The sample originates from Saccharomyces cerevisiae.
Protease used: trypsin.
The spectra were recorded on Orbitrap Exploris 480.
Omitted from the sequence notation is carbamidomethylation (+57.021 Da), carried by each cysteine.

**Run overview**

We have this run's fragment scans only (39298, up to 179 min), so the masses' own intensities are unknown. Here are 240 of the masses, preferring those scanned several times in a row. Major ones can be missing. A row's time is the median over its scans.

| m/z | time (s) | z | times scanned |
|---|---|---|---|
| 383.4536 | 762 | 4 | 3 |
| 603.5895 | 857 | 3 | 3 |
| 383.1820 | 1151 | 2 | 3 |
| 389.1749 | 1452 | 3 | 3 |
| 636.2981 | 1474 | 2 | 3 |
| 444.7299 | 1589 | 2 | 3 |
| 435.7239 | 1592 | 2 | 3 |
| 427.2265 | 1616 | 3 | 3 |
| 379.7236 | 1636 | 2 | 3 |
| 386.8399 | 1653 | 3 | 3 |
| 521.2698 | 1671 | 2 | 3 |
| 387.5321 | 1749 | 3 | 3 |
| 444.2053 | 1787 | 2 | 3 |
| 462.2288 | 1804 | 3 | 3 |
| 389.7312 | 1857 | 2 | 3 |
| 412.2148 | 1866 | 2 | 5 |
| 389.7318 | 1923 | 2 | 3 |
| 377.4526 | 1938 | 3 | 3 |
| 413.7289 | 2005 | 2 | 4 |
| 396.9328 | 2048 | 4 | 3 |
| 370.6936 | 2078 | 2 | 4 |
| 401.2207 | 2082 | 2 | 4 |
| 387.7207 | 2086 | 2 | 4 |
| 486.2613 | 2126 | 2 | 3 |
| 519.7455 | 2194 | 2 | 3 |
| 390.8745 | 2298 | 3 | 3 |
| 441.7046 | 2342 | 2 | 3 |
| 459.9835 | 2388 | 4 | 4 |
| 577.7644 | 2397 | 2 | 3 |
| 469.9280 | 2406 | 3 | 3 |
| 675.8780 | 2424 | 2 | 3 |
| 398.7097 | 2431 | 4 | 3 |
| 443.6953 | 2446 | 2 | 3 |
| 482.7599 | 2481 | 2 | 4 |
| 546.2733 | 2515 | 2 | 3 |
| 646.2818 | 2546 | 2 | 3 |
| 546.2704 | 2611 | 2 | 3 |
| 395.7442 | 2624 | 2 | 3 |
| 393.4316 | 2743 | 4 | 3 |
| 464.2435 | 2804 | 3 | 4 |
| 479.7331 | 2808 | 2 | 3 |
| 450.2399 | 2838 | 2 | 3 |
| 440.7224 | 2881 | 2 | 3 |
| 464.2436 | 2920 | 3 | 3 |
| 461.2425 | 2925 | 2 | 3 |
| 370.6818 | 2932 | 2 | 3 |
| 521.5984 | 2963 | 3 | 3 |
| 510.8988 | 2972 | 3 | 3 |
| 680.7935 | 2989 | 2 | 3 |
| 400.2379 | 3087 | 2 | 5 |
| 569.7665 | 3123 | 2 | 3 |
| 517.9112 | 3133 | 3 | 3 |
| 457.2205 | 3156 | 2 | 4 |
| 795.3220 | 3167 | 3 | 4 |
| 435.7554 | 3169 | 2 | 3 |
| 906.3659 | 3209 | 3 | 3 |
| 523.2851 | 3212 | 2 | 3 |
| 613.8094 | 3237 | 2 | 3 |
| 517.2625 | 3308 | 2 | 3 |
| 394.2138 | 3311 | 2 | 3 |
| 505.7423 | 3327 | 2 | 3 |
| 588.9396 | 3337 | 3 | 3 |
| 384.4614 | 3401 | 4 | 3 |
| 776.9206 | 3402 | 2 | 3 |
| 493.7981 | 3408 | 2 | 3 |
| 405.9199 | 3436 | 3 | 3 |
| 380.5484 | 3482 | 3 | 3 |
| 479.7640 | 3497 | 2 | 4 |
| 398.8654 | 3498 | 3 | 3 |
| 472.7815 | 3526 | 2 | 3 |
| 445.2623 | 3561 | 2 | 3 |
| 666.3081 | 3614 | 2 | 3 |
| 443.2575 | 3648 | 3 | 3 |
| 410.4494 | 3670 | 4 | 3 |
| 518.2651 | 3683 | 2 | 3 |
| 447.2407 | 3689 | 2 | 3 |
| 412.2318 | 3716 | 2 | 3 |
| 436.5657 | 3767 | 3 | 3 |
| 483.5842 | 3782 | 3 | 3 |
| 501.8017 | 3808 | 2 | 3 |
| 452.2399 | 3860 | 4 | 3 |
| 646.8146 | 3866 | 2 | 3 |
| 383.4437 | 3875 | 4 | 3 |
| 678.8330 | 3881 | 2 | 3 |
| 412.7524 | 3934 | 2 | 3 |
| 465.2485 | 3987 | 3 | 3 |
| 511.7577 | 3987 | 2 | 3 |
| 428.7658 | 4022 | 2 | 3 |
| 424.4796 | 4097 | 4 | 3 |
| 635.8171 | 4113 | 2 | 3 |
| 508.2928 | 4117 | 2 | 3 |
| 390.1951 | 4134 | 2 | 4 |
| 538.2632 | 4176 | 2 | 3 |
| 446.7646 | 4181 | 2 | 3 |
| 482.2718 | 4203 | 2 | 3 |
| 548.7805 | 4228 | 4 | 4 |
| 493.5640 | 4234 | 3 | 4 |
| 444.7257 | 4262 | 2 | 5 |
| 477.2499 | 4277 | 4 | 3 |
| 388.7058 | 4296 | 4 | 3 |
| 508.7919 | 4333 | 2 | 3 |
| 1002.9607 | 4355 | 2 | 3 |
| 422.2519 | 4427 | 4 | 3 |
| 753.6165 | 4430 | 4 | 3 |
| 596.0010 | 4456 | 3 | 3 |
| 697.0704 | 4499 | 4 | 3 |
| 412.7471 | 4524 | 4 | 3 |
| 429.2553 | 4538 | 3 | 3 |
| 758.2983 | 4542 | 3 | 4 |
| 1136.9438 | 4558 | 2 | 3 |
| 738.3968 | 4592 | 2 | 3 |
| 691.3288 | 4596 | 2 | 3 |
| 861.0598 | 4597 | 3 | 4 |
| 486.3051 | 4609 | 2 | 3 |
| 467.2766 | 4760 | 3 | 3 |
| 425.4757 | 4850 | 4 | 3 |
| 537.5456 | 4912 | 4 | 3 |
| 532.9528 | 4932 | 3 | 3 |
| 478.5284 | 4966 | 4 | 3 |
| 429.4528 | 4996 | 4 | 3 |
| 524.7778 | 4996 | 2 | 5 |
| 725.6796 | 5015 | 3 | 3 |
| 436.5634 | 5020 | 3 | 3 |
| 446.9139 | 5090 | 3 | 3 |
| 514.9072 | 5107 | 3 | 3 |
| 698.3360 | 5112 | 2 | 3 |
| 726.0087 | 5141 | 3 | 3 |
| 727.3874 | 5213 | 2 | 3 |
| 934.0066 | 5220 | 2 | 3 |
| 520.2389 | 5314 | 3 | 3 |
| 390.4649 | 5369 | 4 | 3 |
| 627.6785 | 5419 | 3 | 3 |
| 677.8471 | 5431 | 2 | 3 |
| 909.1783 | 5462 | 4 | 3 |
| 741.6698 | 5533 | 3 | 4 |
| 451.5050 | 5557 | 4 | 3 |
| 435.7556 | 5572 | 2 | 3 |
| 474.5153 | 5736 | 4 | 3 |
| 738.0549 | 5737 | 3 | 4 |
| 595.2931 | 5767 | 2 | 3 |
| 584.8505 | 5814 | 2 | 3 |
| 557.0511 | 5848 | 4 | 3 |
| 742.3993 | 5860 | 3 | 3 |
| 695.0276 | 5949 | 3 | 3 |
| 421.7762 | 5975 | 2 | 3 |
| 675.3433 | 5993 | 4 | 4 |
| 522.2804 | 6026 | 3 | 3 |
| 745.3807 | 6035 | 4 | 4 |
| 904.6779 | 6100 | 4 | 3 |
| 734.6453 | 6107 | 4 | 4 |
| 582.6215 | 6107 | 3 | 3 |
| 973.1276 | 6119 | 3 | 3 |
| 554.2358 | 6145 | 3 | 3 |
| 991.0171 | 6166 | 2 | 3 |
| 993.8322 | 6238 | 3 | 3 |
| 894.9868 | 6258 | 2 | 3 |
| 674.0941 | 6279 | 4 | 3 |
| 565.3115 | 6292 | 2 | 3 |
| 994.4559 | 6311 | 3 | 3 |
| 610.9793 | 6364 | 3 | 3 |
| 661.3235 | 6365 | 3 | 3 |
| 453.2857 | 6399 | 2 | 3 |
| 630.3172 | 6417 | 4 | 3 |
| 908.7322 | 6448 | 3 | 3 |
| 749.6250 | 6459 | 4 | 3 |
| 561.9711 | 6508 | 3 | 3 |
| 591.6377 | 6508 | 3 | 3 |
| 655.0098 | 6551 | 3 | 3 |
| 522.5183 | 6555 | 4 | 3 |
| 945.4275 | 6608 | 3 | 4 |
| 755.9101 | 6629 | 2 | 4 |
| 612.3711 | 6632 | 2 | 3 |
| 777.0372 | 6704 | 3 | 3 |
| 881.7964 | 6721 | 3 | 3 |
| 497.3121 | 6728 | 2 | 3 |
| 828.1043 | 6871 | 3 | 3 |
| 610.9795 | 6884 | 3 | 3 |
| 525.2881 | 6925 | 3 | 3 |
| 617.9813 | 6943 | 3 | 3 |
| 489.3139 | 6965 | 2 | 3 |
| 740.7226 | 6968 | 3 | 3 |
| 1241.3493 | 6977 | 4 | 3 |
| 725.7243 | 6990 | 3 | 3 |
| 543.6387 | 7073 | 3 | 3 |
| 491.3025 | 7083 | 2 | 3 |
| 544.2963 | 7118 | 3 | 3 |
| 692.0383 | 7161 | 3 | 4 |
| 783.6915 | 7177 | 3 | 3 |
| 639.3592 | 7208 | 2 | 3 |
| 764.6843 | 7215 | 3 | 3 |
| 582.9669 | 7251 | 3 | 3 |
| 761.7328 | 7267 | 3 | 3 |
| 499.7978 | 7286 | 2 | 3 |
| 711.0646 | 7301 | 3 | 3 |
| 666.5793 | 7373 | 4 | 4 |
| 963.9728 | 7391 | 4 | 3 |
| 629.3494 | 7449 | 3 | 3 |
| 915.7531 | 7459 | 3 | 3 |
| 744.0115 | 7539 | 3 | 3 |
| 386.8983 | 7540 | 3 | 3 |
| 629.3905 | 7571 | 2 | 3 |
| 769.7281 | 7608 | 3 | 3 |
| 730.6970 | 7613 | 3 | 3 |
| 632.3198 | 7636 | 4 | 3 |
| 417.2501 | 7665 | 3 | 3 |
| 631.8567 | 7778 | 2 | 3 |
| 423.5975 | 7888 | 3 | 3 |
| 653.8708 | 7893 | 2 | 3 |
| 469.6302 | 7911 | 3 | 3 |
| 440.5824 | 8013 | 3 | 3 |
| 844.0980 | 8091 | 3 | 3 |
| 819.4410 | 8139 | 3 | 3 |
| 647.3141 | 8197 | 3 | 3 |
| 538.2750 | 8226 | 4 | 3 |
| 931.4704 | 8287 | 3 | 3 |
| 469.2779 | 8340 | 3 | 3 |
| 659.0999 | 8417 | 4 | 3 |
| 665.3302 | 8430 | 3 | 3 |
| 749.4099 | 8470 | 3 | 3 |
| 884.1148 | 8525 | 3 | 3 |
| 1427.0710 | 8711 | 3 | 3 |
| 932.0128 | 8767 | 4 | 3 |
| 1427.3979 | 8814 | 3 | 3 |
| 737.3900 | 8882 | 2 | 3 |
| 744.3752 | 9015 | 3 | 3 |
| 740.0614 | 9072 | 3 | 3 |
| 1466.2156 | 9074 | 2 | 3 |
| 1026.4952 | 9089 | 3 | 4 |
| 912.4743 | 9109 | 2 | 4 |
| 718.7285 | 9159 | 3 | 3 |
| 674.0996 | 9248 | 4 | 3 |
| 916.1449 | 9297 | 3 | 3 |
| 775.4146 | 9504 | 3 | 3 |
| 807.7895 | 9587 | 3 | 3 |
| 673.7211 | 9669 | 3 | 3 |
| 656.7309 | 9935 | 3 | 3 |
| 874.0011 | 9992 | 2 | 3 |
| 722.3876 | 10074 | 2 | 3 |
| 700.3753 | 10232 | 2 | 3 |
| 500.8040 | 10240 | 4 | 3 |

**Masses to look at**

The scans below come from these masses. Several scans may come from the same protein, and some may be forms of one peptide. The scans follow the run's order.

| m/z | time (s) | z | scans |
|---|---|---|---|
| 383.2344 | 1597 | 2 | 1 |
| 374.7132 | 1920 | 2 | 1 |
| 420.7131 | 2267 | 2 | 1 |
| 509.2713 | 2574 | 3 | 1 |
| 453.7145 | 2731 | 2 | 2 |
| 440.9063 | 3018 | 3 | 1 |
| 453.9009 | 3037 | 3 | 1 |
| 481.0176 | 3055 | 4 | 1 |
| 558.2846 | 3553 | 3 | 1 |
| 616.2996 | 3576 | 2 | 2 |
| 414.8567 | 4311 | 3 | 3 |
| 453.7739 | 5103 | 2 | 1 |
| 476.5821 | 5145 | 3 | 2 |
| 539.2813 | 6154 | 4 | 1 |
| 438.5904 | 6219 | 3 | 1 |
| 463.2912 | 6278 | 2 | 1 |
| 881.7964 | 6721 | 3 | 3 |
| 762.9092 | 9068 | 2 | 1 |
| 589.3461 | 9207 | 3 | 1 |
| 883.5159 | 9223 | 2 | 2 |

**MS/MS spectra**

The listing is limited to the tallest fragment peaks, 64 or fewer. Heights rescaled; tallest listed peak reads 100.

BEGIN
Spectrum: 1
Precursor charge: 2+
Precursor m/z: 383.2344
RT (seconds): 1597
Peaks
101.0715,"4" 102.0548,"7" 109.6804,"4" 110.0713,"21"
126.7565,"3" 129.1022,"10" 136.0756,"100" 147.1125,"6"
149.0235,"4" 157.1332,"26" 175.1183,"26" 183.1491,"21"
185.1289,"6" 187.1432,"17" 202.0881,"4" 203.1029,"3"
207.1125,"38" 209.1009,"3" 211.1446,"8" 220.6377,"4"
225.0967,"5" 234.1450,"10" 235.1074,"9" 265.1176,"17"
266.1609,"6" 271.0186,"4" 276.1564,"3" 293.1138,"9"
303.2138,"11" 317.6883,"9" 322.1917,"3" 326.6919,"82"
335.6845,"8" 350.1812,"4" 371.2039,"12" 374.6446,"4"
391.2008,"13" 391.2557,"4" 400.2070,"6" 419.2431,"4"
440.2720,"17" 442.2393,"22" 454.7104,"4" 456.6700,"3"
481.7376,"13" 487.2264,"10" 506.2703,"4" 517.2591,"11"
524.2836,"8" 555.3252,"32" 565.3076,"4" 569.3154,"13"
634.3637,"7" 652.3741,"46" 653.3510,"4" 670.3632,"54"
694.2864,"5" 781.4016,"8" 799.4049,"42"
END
Sequences that fit:
1. IPLAHSK (99%)
Ion assignments: y1 +K = 147.1125; y2 +S = 234.1450; y3 +H = 371.2039; y4 +A = 442.2393; y5 +L = 555.3252; y6 +P = 652.3741; y6^2 = 326.6919; b2 +IP = 211.1446; y1-H2O = 129.1022; y6-H2O = 634.3637; y6-H2O^2 = 317.6883; a2 = 183.1491; int(PLAH) = 419.2431; int(PLAHS) = 506.2703; imm. H = 110.0713
Probable second peptide in the scan: LAYETEHKR, charge 3, m/z 382.87; its peaks: y1 = 175.1183; b2 = 185.1289; y2 = 303.2138; y3 = 440.2720; y4 = 569.3154; y5 = 670.3632; y6 = 799.4049

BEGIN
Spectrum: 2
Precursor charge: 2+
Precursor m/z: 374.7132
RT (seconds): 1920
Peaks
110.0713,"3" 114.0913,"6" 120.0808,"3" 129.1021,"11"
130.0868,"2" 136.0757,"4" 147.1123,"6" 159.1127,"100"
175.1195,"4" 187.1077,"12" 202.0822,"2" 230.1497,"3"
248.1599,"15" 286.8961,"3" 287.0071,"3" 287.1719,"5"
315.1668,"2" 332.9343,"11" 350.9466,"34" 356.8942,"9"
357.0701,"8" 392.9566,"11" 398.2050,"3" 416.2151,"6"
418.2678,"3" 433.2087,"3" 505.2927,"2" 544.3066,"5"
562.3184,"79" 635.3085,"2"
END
Sequences that fit:
1. SVGSGLTK (98%)
Ion assignments: y1 +K = 147.1123; y2 +T = 248.1599; y4 +GL = 418.2678; y5 +S = 505.2927; y6 +G = 562.3184; b2 +SV = 187.1077; y1-H2O = 129.1021; y1-NH3 = 130.0868; y2-H2O = 230.1497; y6-H2O = 544.3066; a2 = 159.1127; int(GSG) = 202.0822; int(GSGL) = 315.1668

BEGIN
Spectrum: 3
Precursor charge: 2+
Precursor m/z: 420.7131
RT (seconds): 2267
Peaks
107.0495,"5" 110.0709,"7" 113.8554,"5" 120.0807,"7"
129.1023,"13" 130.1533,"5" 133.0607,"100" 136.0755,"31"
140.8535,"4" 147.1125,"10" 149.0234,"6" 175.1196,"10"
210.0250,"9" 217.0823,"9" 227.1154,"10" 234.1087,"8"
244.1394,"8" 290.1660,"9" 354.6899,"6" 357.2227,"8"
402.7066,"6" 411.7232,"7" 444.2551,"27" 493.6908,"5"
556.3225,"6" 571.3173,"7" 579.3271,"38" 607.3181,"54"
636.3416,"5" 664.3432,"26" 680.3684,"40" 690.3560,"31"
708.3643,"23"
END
Sequences that fit:
1. SRLSYTN (99%)
Ion assignments: y1 +N = 133.0607; y2 +T = 234.1087; b2 +SR = 244.1394; b3 +L = 357.2227; b4 +S = 444.2551; b5 +Y = 607.3181; b6 +T = 708.3643; b6^2 = 354.6899; y2-NH3 = 217.0823; b2-NH3 = 227.1154; b6-H2O = 690.3560; a5 = 579.3271; a6 = 680.3684; imm. Y = 136.0755

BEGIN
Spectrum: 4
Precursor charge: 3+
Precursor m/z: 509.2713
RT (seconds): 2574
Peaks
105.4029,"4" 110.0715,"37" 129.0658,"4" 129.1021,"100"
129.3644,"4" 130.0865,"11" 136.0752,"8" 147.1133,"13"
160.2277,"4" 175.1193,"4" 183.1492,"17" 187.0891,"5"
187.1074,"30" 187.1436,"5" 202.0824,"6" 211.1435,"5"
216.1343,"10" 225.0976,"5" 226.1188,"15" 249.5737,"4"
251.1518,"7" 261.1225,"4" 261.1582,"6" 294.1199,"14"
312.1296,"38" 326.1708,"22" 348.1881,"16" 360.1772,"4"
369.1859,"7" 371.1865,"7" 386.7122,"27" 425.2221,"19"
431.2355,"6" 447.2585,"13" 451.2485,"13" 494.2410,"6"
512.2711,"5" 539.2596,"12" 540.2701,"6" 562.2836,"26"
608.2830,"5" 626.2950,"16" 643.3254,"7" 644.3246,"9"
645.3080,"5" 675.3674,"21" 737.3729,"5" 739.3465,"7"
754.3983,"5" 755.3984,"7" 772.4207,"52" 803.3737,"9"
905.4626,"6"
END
Sequences that fit:
1. SSHLNSKPLDVSNK (99%)
Ion assignments: y1 +K = 147.1133; y2 +N = 261.1582; y3 +S = 348.1881; y4 +V = 447.2585; y5 +D = 562.2836; y6 +L = 675.3674; y7 +P = 772.4207; y7^2 = 386.7122; y12^3 = 451.2485; b3 +SSH = 312.1296; b4 +L = 425.2221; b5 +N = 539.2596; b6 +S = 626.2950; b7 +K = 754.3983; b10^2 +PLD = 540.2701; y1-H2O = 129.1021; y1-NH3 = 130.0865; y7-NH3 = 755.3984; b3-H2O = 294.1199; b5-H2O^2 = 261.1225; b6-H2O = 608.2830; b7-NH3^2 = 369.1859; int(PL-CO) = 183.1492; int(VS) = 187.1074; int(NS) = 202.0824; int(PL) = 211.1435; int(SK) = 216.1343; int(SH) = 225.0976; int(HL) = 251.1518; int(PLD) = 326.1708; int(PLDVS) = 512.2711; imm. H = 110.0715

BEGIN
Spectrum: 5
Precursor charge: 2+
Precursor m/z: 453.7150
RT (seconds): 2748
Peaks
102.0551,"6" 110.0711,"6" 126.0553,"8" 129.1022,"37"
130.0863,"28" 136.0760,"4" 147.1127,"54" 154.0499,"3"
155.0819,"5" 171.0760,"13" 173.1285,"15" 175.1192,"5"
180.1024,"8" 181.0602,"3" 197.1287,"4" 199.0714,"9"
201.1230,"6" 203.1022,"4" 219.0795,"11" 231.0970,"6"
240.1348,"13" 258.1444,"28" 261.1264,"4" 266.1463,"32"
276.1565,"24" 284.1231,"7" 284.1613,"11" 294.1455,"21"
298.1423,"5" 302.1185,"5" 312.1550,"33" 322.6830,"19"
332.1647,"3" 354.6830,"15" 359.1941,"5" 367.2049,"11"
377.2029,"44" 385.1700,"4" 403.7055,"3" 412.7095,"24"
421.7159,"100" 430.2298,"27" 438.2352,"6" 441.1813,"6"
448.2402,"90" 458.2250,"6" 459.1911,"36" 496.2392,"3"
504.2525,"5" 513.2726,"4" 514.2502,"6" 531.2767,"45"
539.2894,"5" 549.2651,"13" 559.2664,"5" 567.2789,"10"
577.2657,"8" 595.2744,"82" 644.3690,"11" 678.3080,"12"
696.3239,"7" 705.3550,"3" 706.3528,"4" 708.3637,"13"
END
Sequences that fit:
1. [Gln->pyro-Glu]-QTVM[Oxidation]AETK (60%)
2. [Gln->pyro-Glu]-QTVM[Oxidation]ATEK (30%)
Ion assignments for the first candidate: y1 +K = 147.1127; y3 +ET = 377.2029; y4 +A = 448.2402; y5 +M[Oxidation] = 595.2744; y5^2 = 298.1423; b3 +[Gln->pyro-Glu]-QTV = 312.1550; b4 +M[Oxidation] = 459.1911; y1-H2O = 129.1022; y1-NH3 = 130.0863; y3-H2O = 359.1941; y4-H2O = 430.2298; y5-CH4SO = 531.2767; y5-H2O = 577.2657; b3-H2O = 294.1455; b4-H2O = 441.1813; b7-CH4SO = 696.3239; a3 = 284.1613; prec-CH4SO^2 = 421.7159; int(TV-CO) = 173.1285; int(TV) = 201.1230; int(ET-CO) = 203.1022; int(M[Oxidation]A) = 219.0795; int(ET) = 231.0970; imm. E = 102.0551

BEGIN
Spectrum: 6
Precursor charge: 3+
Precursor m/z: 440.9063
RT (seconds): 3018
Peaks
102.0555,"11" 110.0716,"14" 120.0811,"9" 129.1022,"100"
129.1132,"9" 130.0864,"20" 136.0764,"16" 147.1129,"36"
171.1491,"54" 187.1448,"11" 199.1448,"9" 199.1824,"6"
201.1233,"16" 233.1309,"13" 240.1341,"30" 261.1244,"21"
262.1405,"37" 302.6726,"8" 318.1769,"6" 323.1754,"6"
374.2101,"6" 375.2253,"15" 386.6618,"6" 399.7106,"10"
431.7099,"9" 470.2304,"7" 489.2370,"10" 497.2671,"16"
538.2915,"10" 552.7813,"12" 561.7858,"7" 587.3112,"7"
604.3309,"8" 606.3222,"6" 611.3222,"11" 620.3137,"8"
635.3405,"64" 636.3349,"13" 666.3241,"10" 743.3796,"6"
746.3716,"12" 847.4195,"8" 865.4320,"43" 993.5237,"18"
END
Sequences that fit:
1. VVEKTEPYIDK (99%)
Ion assignments: y1 +K = 147.1129; y2 +D = 262.1405; y3 +I = 375.2253; y4 +Y = 538.2915; y5 +P = 635.3405; y5^2 = 318.1769; y7 +TE = 865.4320; y8 +K = 993.5237; y8^2 = 497.2671; y9^2 +E = 561.7858; y10^2 +V = 611.3222; b2 +VV = 199.1448; y1-H2O = 129.1022; y1-NH3 = 130.0864; y6-H2O = 746.3716; y7-H2O = 847.4195; y9-H2O^2 = 552.7813; a2 = 171.1491; int(PY-CO) = 233.1309; int(PY) = 261.1244; int(PYI) = 374.2101; int(PYID) = 489.2370; imm. E = 102.0555; imm. Y = 136.0764

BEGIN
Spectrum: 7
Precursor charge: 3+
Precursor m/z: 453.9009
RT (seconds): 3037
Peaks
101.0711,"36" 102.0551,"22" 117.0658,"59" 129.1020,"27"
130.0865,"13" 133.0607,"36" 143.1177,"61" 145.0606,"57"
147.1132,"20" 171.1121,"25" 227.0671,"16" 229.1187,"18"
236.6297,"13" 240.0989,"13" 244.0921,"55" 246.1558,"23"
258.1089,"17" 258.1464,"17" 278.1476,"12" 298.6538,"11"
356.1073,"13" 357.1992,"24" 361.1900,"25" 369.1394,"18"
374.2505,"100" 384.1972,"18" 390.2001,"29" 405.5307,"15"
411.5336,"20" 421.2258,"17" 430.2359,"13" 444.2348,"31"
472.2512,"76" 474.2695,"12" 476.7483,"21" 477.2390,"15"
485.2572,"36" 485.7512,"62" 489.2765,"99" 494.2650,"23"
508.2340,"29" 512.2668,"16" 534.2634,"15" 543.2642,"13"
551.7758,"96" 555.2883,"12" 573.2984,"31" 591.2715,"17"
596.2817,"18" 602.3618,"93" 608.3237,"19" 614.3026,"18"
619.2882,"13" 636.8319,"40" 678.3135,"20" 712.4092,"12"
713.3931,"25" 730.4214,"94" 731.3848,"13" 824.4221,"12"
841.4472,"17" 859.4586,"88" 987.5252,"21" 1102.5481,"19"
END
Sequences that fit:
1. SGLDQEQLDARK (99%)
Ion assignments: y1 +K = 147.1132; y3 +AR = 374.2505; y4 +D = 489.2765; y5 +L = 602.3618; y6 +Q = 730.4214; y7 +E = 859.4586; y7^2 = 430.2359; y8 +Q = 987.5252; y8^2 = 494.2650; y9 +D = 1102.5481; y9^2 = 551.7758; y10^2 +L = 608.3237; y11^2 +G = 636.8319; b2 +SG = 145.0606; b3 +L = 258.1464; y1-H2O = 129.1020; y1-NH3 = 130.0865; y4-NH3 = 472.2512; y4-NH3^2 = 236.6297; y6-H2O = 712.4092; y6-NH3 = 713.3931; y6-NH3^2 = 357.1992; y7-H2O = 841.4472; y7-H2O^2 = 421.2258; y8-H2O^2 = 485.2572; y8-NH3^2 = 485.7512; y9-NH3^2 = 543.2642; a2 = 117.0658; int(GL-CO) = 143.1177; int(GL) = 171.1121; int(LD) = 229.1187; int(QE-H2O) = 240.0989; int(DQ) = 244.0921; int(QE) = 258.1089; imm. Q = 101.0711; imm. E = 102.0551

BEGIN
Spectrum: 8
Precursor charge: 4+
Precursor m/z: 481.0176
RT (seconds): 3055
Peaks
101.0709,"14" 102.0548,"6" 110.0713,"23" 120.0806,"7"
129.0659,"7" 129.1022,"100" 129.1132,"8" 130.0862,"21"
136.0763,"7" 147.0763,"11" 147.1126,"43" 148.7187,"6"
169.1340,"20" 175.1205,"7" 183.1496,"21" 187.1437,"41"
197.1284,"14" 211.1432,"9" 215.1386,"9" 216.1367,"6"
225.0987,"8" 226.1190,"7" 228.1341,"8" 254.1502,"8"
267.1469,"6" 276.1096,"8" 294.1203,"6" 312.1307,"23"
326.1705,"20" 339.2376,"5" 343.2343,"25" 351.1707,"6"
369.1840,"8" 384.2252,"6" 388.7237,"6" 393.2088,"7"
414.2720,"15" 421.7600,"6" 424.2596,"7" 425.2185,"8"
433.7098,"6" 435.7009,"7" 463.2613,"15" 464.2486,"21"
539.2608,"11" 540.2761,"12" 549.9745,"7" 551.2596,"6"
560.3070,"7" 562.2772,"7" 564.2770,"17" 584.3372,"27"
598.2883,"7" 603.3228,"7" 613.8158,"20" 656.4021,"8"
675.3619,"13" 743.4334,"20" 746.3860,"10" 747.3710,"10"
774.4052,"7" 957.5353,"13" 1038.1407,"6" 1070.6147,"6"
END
Relative to scan 4, the neutral mass is about 395.25 Da heavier. Shared peaks include scan 4's b3, b4, b5, b10^2 and y1. Shifted by that mass, divided by the ion's charge: scan 4's y2 to 656.4021 (y6 here), y3 to 743.4334 (y7 here), y5 to 957.5353 (y9 here), y6 to 1070.6147 (y10 here), y7^2 to 584.3372 (y11^2 here).
Sequences that fit:
1. SSHLNSKPLDVSNKAPVK (99%)
Ion assignments: y1 +K = 147.1126; y3 +PV = 343.2343; y4 +A = 414.2720; y6 +NK = 656.4021; y7 +S = 743.4334; y8^2 +V = 421.7600; y9 +D = 957.5353; y10 +L = 1070.6147; y11^2 +P = 584.3372; b3 +SSH = 312.1307; b4 +L = 425.2185; b5 +N = 539.2608; b10^2 = 540.2761; y1-H2O = 129.1022; y1-NH3 = 130.0862; b3-H2O = 294.1203; b7-NH3^2 = 369.1840; a2 = 147.0763; int(PLD) = 326.1705; int(KPL) = 339.2376; imm. H = 110.0713

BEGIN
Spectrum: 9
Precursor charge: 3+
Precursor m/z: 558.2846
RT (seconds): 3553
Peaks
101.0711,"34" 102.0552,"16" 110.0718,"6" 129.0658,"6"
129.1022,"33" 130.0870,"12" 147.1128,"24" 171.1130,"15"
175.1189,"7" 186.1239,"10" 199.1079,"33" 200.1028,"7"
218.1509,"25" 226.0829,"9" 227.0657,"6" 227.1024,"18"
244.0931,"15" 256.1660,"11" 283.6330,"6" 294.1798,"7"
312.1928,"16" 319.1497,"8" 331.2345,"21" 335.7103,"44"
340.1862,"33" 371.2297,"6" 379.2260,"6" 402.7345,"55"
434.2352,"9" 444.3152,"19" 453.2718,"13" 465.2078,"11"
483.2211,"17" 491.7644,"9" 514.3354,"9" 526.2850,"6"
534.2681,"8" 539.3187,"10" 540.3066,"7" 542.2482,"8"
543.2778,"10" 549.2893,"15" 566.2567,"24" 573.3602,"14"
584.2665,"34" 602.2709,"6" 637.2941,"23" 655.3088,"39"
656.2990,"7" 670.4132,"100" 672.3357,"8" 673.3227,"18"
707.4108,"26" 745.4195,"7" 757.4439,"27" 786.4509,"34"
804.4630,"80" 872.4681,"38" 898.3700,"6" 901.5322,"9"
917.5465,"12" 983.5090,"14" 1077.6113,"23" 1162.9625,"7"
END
Sequences that fit:
1. Q[Deamidated]NKETAQDSPELLAK (60%)
2. QN[Deamidated]KETAQDSPELLAK (40%)
Ion assignments for the first candidate: y1 +K = 147.1128; y2 +A = 218.1509; y3 +L = 331.2345; y4 +L = 444.3152; y5 +E = 573.3602; y6 +P = 670.4132; y6^2 = 335.7103; y7 +S = 757.4439; y7^2 = 379.2260; y8 +D = 872.4681; b2 +Q[Deamidated]N = 244.0931; b5 +KET = 602.2709; b6 +A = 673.3227; y1-H2O = 129.1022; y1-NH3 = 130.0870; y9-NH3 = 983.5090; y9-H2O^2 = 491.7644; b2-H2O = 226.0829; b2-NH3 = 227.0657; b4-H2O = 483.2211; b5-H2O = 584.2665; b6-H2O = 655.3088; a1 = 102.0552; int(PE-CO) = 199.1079; int(AQ) = 200.1028; int(PE) = 227.1024; int(PEL) = 340.1862; int(PELL) = 453.2718; imm. Q = 101.0711

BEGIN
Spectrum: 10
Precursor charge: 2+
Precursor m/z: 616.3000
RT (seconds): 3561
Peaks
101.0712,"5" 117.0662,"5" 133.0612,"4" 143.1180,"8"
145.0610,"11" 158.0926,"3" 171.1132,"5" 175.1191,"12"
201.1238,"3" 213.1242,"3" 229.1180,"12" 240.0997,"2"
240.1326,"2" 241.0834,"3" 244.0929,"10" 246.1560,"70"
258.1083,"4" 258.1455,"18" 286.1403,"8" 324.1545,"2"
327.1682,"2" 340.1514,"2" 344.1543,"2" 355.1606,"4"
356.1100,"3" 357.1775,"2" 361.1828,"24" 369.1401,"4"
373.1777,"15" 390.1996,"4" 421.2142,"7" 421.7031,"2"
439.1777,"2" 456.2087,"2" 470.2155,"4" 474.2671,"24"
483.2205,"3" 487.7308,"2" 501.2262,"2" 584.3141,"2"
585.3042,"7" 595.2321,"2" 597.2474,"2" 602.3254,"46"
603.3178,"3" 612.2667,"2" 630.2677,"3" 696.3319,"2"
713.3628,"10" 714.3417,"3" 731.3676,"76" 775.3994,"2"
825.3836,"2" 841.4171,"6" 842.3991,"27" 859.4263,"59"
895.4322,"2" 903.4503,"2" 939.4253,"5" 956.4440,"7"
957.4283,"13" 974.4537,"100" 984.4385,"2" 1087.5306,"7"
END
Relative to scan 7, the neutral mass is about 128.10 Da lighter. Recurring here: that scan's b2 and b3. Shifted by that mass: scan 7's y3 to 246.1560 (y2 here), y4 to 361.1828 (y3 here), y5 to 474.2671 (y4 here), y6 to 602.3254 (y5 here), y7 to 731.3676 (y6 here).
Sequences that fit:
1. SGLDQEQLDAR (99%)
Ion assignments: y1 +R = 175.1191; y2 +A = 246.1560; y3 +D = 361.1828; y4 +L = 474.2671; y5 +Q = 602.3254; y6 +E = 731.3676; y7 +Q = 859.4263; y8 +D = 974.4537; y8^2 = 487.7308; y9 +L = 1087.5306; b2 +SG = 145.0610; b3 +L = 258.1455; b5 +DQ = 501.2262; b6 +E = 630.2677; y1-NH3 = 158.0926; y3-NH3 = 344.1543; y5-H2O = 584.3141; y5-NH3 = 585.3042; y6-H2O = 713.3628; y6-NH3 = 714.3417; y7-H2O = 841.4171; y7-NH3 = 842.3991; y7-H2O^2 = 421.2142; y7-NH3^2 = 421.7031; y8-H2O = 956.4440; y8-NH3 = 957.4283; b3-H2O = 240.1326; b4-H2O = 355.1606; b5-H2O = 483.2205; b6-H2O = 612.2667; a2 = 117.0662; int(GL-CO) = 143.1180; int(GL) = 171.1132; int(LD-CO) = 201.1238; int(LD) = 229.1180; int(QE-H2O) = 240.0997; int(DQ) = 244.0929; int(QE) = 258.1083; int(GLD) = 286.1403; int(LDQ) = 357.1775; imm. Q = 101.0712

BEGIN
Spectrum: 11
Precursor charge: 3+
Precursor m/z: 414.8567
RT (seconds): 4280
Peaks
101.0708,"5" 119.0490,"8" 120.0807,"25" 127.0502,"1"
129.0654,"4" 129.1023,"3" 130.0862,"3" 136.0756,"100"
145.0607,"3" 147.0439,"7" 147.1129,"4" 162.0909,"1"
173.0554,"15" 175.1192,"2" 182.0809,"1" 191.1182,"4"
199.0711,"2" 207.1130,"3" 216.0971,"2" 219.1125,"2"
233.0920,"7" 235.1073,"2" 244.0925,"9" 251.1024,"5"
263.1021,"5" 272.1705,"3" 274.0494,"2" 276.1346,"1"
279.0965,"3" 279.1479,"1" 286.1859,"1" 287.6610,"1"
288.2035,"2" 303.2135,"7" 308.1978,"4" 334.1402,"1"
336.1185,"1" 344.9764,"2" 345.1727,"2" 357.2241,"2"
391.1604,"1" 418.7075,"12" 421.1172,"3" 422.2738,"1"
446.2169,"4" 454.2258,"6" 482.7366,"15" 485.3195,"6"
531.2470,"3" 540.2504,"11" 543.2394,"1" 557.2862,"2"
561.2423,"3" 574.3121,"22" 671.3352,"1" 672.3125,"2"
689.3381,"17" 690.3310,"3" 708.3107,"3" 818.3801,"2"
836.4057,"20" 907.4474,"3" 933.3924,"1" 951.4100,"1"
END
Sequences that fit:
1. YDQFEFEHK (90%)
Ion assignments: y1 +K = 147.1129; y3^2 +EH = 207.1130; y5 +EF = 689.3381; y5^2 = 345.1727; y6 +F = 836.4057; y6^2 = 418.7075; y7^2 +Q = 482.7366; y8^2 +D = 540.2504; b2 +YD = 279.0965; y1-H2O = 129.1023; y1-NH3 = 130.0862; y5-H2O = 671.3352; y5-NH3 = 672.3125; y6-H2O = 818.3801; y8-H2O^2 = 531.2470; a2 = 251.1024; imm. Q = 101.0708; imm. F = 120.0807; imm. Y = 136.0756

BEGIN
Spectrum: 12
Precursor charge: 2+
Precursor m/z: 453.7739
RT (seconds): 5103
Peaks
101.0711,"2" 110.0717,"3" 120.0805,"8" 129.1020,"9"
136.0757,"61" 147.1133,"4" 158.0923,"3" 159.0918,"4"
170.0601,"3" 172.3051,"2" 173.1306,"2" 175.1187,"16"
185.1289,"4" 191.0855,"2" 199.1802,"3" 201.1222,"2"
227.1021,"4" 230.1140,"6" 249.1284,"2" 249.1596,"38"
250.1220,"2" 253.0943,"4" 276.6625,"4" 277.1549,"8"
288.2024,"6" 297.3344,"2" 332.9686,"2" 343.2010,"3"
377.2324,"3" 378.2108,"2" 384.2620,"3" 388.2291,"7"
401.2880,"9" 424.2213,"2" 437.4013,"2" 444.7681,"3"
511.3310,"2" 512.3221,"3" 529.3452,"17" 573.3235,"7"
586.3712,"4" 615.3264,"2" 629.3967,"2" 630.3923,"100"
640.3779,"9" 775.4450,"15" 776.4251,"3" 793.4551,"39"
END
Sequences that fit:
1. LYTQLLR (99%)
Ion assignments: y1 +R = 175.1187; y2 +L = 288.2024; y3 +L = 401.2880; y4 +Q = 529.3452; y5 +T = 630.3923; y6 +Y = 793.4551; b2 +LY = 277.1549; y1-NH3 = 158.0923; y3-NH3 = 384.2620; y4-H2O = 511.3310; y4-NH3 = 512.3221; y6-H2O = 775.4450; y6-NH3 = 776.4251; y6-H2O^2 = 388.2291; a2 = 249.1596; prec-H2O^2 = 444.7681; int(TQ) = 230.1140; imm. Q = 101.0711; imm. Y = 136.0757

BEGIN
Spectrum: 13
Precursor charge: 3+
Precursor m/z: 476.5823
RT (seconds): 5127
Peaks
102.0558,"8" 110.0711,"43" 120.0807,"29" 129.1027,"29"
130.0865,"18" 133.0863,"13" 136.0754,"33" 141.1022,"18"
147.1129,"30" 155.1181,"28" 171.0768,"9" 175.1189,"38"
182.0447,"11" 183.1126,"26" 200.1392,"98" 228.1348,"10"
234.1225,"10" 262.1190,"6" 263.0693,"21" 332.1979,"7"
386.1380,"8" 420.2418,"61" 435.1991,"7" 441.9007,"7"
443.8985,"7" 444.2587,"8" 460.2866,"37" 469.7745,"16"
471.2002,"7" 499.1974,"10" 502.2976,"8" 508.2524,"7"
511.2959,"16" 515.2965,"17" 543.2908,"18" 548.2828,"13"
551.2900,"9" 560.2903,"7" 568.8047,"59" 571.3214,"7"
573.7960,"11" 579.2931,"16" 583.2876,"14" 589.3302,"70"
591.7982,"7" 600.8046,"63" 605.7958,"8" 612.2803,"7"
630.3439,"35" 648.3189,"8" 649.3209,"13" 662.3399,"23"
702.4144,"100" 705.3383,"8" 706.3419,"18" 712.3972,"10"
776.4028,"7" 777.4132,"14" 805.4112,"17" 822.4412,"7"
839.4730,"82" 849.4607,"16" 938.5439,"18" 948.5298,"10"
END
Sequences that fit:
1. NIDM[Oxidation]VHLESVVR (99%)
Ion assignments: y1 +R = 175.1189; y4 +SVV = 460.2866; y5 +E = 589.3302; y6 +L = 702.4144; y7 +H = 839.4730; y7^2 = 420.2418; y8 +V = 938.5439; y8^2 = 469.7745; y9^2 +M[Oxidation] = 543.2908; y10^2 +D = 600.8046; b2 +NI = 228.1348; y5-H2O = 571.3214; y7-NH3 = 822.4412; y9-CH4SO^2 = 511.2959; y10-CH4SO^2 = 568.8047; y10-H2O^2 = 591.7982; a2 = 200.1392; int(DM[Oxidation]) = 263.0693; int(DM[Oxidation]VH) = 499.1974; imm. E = 102.0558; imm. H = 110.0711

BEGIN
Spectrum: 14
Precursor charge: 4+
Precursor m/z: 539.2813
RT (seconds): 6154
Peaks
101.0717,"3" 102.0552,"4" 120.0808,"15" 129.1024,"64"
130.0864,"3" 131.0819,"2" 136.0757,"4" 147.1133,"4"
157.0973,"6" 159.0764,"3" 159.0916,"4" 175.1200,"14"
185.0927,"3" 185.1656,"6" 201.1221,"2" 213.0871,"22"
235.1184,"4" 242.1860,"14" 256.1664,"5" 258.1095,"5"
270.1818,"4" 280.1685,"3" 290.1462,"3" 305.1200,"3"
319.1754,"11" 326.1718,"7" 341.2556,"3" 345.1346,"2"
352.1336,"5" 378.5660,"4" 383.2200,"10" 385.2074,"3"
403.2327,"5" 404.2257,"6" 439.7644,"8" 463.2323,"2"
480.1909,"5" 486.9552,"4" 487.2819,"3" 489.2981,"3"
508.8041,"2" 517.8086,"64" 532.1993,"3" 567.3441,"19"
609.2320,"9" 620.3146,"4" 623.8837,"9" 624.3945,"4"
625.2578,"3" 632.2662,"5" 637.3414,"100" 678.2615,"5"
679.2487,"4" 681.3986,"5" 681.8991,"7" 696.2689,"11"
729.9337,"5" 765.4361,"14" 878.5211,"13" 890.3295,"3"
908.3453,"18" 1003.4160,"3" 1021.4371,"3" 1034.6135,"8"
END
Sequences that fit:
1. FGM[Oxidation]QESPDLVGVLKPHIDR (99%)
Ion assignments: y1 +R = 175.1200; y2 +D = 290.1462; y3 +I = 403.2327; y5 +PH = 637.3414; y5^2 = 319.1754; y6 +K = 765.4361; y6^2 = 383.2200; y7 +L = 878.5211; y7^2 = 439.7644; y8^2 +V = 489.2981; y9 +G = 1034.6135; y9^2 = 517.8086; y10^2 +V = 567.3441; y10^3 = 378.5660; y11^2 +L = 623.8837; y12^2 +D = 681.3986; y13^2 +P = 729.9337; y13^3 = 486.9552; b3 +FGM[Oxidation] = 352.1336; b4 +Q = 480.1909; b5 +E = 609.2320; b6 +S = 696.2689; b8 +PD = 908.3453; b9 +L = 1021.4371; y5-NH3 = 620.3146; y9-H2O^2 = 508.8041; b6-CH4SO = 632.2662; b6-H2O = 678.2615; b6-NH3 = 679.2487; b8-H2O = 890.3295; b9-H2O = 1003.4160; int(VG-CO) = 129.1024; int(VG) = 157.0973; int(SP) = 185.0927; int(PD) = 213.0871; int(PH) = 235.1184; int(LK) = 242.1860; int(VGV) = 256.1664; int(QE) = 258.1095; int(LVG) = 270.1818; int(PDL) = 326.1718; int(VLK) = 341.2556; int(DLVG) = 385.2074; int(PHID) = 463.2323; imm. Q = 101.0717; imm. E = 102.0552; imm. F = 120.0808; y12^2 13C = 681.8991

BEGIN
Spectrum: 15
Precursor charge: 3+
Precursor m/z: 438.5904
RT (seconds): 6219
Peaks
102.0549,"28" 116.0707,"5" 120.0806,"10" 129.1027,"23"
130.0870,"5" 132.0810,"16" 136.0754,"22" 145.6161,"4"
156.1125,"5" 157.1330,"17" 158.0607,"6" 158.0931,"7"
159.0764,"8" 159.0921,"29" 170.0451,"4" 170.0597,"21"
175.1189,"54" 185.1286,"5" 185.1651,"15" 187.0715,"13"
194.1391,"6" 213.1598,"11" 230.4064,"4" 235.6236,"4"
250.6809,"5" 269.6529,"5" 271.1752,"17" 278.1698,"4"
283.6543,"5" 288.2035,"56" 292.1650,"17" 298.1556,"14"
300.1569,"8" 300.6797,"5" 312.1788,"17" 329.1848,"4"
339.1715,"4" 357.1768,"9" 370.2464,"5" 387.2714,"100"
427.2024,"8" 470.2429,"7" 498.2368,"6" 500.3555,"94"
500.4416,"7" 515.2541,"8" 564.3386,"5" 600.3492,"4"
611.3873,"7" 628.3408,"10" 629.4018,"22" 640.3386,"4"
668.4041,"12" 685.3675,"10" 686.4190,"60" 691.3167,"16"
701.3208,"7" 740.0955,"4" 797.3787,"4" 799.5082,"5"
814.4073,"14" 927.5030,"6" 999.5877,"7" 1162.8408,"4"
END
Sequences that fit:
1. WKEALGELVIR (99%)
Ion assignments: y1 +R = 175.1189; y2 +I = 288.2035; y3 +V = 387.2714; y3^2 = 194.1391; y4 +L = 500.3555; y4^2 = 250.6809; y5 +E = 629.4018; y6 +G = 686.4190; y7 +L = 799.5082; y9 +EA = 999.5877; y10^2 +K = 564.3386; b2^2 +WK = 158.0931; b4 +EA = 515.2541; b5 +L = 628.3408; b6 +G = 685.3675; b7 +E = 814.4073; b8 +L = 927.5030; y2-NH3 = 271.1752; y3-NH3 = 370.2464; y5-H2O = 611.3873; y6-H2O = 668.4041; b2-NH3 = 298.1556; b3-NH3 = 427.2024; b4-NH3 = 498.2368; b7-NH3 = 797.3787; a5 = 600.3492; int(AL-CO) = 157.1330; int(GE-CO) = 159.0764; int(AL) = 185.1286; int(LV-CO) = 185.1651; int(GE) = 187.0715; int(LV) = 213.1598; int(LGE) = 300.1569; int(KEA) = 329.1848; imm. E = 102.0549; imm. W = 159.0921

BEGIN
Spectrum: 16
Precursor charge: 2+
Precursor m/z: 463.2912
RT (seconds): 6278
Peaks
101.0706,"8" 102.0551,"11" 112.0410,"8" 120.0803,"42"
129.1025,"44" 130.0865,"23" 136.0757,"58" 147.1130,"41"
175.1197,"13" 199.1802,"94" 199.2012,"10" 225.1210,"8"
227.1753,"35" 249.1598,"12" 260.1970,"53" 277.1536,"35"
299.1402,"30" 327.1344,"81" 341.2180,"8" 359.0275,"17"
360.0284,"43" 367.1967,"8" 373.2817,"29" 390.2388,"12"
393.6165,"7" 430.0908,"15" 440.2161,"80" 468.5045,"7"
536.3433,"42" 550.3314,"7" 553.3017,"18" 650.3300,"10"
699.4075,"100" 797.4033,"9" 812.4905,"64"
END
Sequences that fit:
1. ILYYILK (70%)
2. LLYYLLK (30%)
Ion assignments for the first candidate: y1 +K = 147.1130; y2 +L = 260.1970; y3 +I = 373.2817; y4 +Y = 536.3433; y5 +Y = 699.4075; y6 +L = 812.4905; b2 +IL = 227.1753; b3 +Y = 390.2388; b4 +Y = 553.3017; y1-H2O = 129.1025; y1-NH3 = 130.0865; a2 = 199.1802; int(LY-CO) = 249.1598; int(LY) = 277.1536; int(YY-CO) = 299.1402; int(YY) = 327.1344; int(LYY) = 440.2161; imm. Y = 136.0757

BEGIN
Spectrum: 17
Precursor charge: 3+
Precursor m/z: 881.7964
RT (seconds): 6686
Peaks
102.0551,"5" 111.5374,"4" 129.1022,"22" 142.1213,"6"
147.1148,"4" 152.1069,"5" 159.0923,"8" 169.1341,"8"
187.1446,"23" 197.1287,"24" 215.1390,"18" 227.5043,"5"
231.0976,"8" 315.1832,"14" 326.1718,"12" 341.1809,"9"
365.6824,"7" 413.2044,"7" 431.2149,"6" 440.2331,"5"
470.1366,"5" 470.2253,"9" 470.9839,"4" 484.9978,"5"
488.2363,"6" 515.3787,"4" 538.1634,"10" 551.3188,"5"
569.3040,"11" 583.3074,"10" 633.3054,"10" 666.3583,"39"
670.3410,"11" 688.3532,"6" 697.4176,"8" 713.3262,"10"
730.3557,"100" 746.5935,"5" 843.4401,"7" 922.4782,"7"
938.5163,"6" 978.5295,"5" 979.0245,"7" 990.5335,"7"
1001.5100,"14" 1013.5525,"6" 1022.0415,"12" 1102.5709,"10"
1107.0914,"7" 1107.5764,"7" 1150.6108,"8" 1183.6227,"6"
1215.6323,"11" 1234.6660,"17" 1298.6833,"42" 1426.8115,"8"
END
Sequences that fit:
1. LTESGLSITEWKPVTGTLPPM[Oxidation]NQK (99%)
Ion assignments: y1 +K = 147.1148; y5 = 633.3054; y6 +P = 730.3557; y6^2 = 365.6824; y7 +L = 843.4401; y9 +GT = 1001.5100; y10 +T = 1102.5709; y12 +PV = 1298.6833; y17^2 = 978.5295; y18^2 +S = 1022.0415; y20^2 +GL = 1107.0914; y21^2 +S = 1150.6108; b2 +LT = 215.1390; b4 +ES = 431.2149; b5 +G = 488.2363; b7 +LS = 688.3532; y1-H2O = 129.1022; y5-CH4SO = 569.3040; y6-CH4SO = 666.3583; y6-NH3 = 713.3262; y11-H2O = 1183.6227; b2-H2O = 197.1287; b3-H2O = 326.1718; b4-H2O = 413.2044; b5-H2O = 470.2253; b6-H2O = 583.3074; b7-H2O = 670.3410; a2 = 187.1446; int(TE) = 231.0976; int(WK) = 315.1832; imm. E = 102.0551; imm. W = 159.0923; y17^2 13C = 979.0245

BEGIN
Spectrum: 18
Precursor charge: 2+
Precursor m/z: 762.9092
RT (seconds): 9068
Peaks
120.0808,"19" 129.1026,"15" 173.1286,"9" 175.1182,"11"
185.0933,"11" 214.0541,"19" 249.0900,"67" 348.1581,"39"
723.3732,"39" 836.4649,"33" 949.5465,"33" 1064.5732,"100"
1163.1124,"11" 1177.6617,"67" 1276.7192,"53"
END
Sequences that fit:
1. TM[Oxidation]VIDLINSIFSR (99%)
Ion assignments: y1 +R = 175.1182; y6 = 723.3732; y7 +I = 836.4649; y8 +L = 949.5465; y9 +D = 1064.5732; y10 +I = 1177.6617; y11 +V = 1276.7192; b2 +TM[Oxidation] = 249.0900; b3 +V = 348.1581; b2-CH4SO = 185.0933; imm. F = 120.0808

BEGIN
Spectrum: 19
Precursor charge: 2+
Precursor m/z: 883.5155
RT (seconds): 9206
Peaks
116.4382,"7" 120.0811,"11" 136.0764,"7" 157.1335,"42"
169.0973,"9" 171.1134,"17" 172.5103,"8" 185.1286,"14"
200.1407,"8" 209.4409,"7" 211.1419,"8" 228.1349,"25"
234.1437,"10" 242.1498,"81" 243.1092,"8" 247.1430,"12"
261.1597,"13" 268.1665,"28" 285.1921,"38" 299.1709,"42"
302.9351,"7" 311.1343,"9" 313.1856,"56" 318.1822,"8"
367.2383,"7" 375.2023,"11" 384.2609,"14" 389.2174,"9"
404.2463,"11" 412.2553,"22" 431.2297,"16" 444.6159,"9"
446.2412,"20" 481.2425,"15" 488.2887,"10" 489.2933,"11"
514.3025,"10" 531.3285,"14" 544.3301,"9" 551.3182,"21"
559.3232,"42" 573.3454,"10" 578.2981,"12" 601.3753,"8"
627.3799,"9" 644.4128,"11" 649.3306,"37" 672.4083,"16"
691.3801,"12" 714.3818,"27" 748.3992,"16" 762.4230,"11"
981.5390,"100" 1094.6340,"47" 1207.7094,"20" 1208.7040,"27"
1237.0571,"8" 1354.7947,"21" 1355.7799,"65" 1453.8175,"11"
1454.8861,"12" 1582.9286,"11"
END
Sequences that fit:
1. AIGAVFILPAVYFAVSK (99%)
Ion assignments: y2 +SK = 234.1437; y4 +AV = 404.2463; y5 +F = 551.3182; y6 +Y = 714.3818; y9 +PAV = 981.5390; y10 +L = 1094.6340; y11 +I = 1207.7094; b2 +AI = 185.1286; b3 +G = 242.1498; b4 +A = 313.1856; b5 +V = 412.2553; b6 +F = 559.3232; b7 +I = 672.4083; a2 = 157.1335; a4 = 285.1921; a5 = 384.2609; a6 = 531.3285; a7 = 644.4128; int(PA) = 169.0973; int(IG) = 171.1134; int(LP) = 211.1419; int(GAV) = 228.1349; int(VF) = 247.1430; int(FI) = 261.1597; int(PAV) = 268.1665; int(AVF) = 318.1822; int(GAVF) = 375.2023; int(PAVY) = 431.2297; int(AVYF) = 481.2425; int(PAVYF) = 578.2981; int(PAVYFA) = 649.3306; imm. F = 120.0811; imm. Y = 136.0764; y11 13C = 1208.7040

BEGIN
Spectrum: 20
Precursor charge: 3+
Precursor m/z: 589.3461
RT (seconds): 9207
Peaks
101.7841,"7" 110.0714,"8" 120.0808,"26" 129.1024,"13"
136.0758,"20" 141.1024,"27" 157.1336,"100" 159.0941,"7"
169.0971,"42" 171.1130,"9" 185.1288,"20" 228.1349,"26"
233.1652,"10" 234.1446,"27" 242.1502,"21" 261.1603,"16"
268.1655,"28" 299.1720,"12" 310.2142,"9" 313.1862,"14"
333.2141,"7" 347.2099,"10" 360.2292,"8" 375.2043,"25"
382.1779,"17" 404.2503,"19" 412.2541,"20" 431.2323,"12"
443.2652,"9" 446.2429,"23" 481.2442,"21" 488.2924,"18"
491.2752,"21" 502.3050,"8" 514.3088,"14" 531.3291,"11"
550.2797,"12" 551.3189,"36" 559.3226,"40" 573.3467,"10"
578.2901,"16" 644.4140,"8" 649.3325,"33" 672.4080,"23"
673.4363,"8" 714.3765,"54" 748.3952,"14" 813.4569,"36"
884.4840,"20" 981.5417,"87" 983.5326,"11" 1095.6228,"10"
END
The same neutral mass as scan 19, in a different charge state and at about the same time. The peaks in common include scan 19's b5, b6, b7, y2, y4, y5, y6 and y9.
Sequences that fit:
1. AIGAVFILPAVYFAVSK (99%)
Ion assignments: y2 +SK = 234.1446; y3 +V = 333.2141; y4 +A = 404.2503; y5 +F = 551.3189; y6 +Y = 714.3765; y7 +V = 813.4569; y8 +A = 884.4840; y9 +P = 981.5417; y9^2 = 491.2752; b2 +AI = 185.1288; b3 +G = 242.1502; b4 +A = 313.1862; b5 +V = 412.2541; b6 +F = 559.3226; b7 +I = 672.4080; y1-H2O = 129.1024; a2 = 157.1336; a6 = 531.3291; a7 = 644.4140; int(PA-CO) = 141.1024; int(PA) = 169.0971; int(IG) = 171.1130; int(GAV) = 228.1349; int(FI-CO) = 233.1652; int(FI) = 261.1603; int(PAV) = 268.1655; int(VFI) = 360.2292; int(GAVF) = 375.2043; int(YFA) = 382.1779; int(PAVY) = 431.2323; int(AVYF) = 481.2442; int(PAVYFA) = 649.3325; imm. F = 120.0808; imm. Y = 136.0758

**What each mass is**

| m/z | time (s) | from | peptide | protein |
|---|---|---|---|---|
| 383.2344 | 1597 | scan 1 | IPLAHSK | CBP3 |
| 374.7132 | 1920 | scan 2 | SVGSGLTK | PET309 |
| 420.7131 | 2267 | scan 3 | SRLSYTN | CBP3 |
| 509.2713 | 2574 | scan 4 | SSHLNSKPLDVSNK | CBP3 |
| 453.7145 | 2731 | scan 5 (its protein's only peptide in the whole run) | [Gln->pyro-Glu]-QTVM[Oxidation]AETK (uncertain) | COG6, if the peptide is right (rests on one peptide) |
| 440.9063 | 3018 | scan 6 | VVEKTEPYIDK | RTN2 |
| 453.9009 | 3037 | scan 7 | SGLDQEQLDARK | COX15 |
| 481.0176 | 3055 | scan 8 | SSHLNSKPLDVSNKAPVK | CBP3 |
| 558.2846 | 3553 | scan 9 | Q[Deamidated]NKETAQDSPELLAK (site uncertain) | CBP3 |
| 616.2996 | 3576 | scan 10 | SGLDQEQLDAR | COX15 |
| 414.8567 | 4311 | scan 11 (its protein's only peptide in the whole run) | YDQFEFEHK | MNN1 (rests on one peptide) |
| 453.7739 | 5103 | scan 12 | LYTQLLR | PET309 |
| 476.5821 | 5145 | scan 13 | NIDM[Oxidation]VHLESVVR | CBP3 |
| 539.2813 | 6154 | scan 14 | FGM[Oxidation]QESPDLVGVLKPHIDR | RTN2 |
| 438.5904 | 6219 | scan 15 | WKEALGELVIR | CBP3 |
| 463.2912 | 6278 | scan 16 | ILYYILK (I or L uncertain) | PET309 (or a close relative) |
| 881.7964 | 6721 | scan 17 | LTESGLSITEWKPVTGTLPPM[Oxidation]NQK | COX15 |
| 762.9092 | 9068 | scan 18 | TM[Oxidation]VIDLINSIFSR | PET309 |
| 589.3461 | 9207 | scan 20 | AIGAVFILPAVYFAVSK | COX15 |
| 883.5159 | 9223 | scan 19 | AIGAVFILPAVYFAVSK | COX15 |

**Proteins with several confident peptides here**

- Scans 1, 3, 4, 8, 9, 13 and 15: 7 peptides of Protein CBP3, mitochondrial (CBP3, P21560). These scans cover residues 36-68, 74-80, 91-101, 253-264 and 329-335 of its 335 residues.
- Scans 2, 12, 16 and 18: 4 peptides of Mitochondrial COX1 translation regulator PET309 (PET309, P32522). These scans cover residues 61-68, 161-173, 368-374 and 634-640 of its 965 residues. 1 of the peptides could also come from a close relative.
- Scans 6 and 14: 2 peptides of Reticulon-like protein 2 (RTN2, Q12443). These scans cover residues 95-113 and 203-213 of its 393 residues.
- Scans 7, 10, 17, 19 and 20: 4 peptides of Heme A synthase COX15 (COX15, P40086). These scans cover residues 109-132, 175-191 and 221-232 of its 486 residues.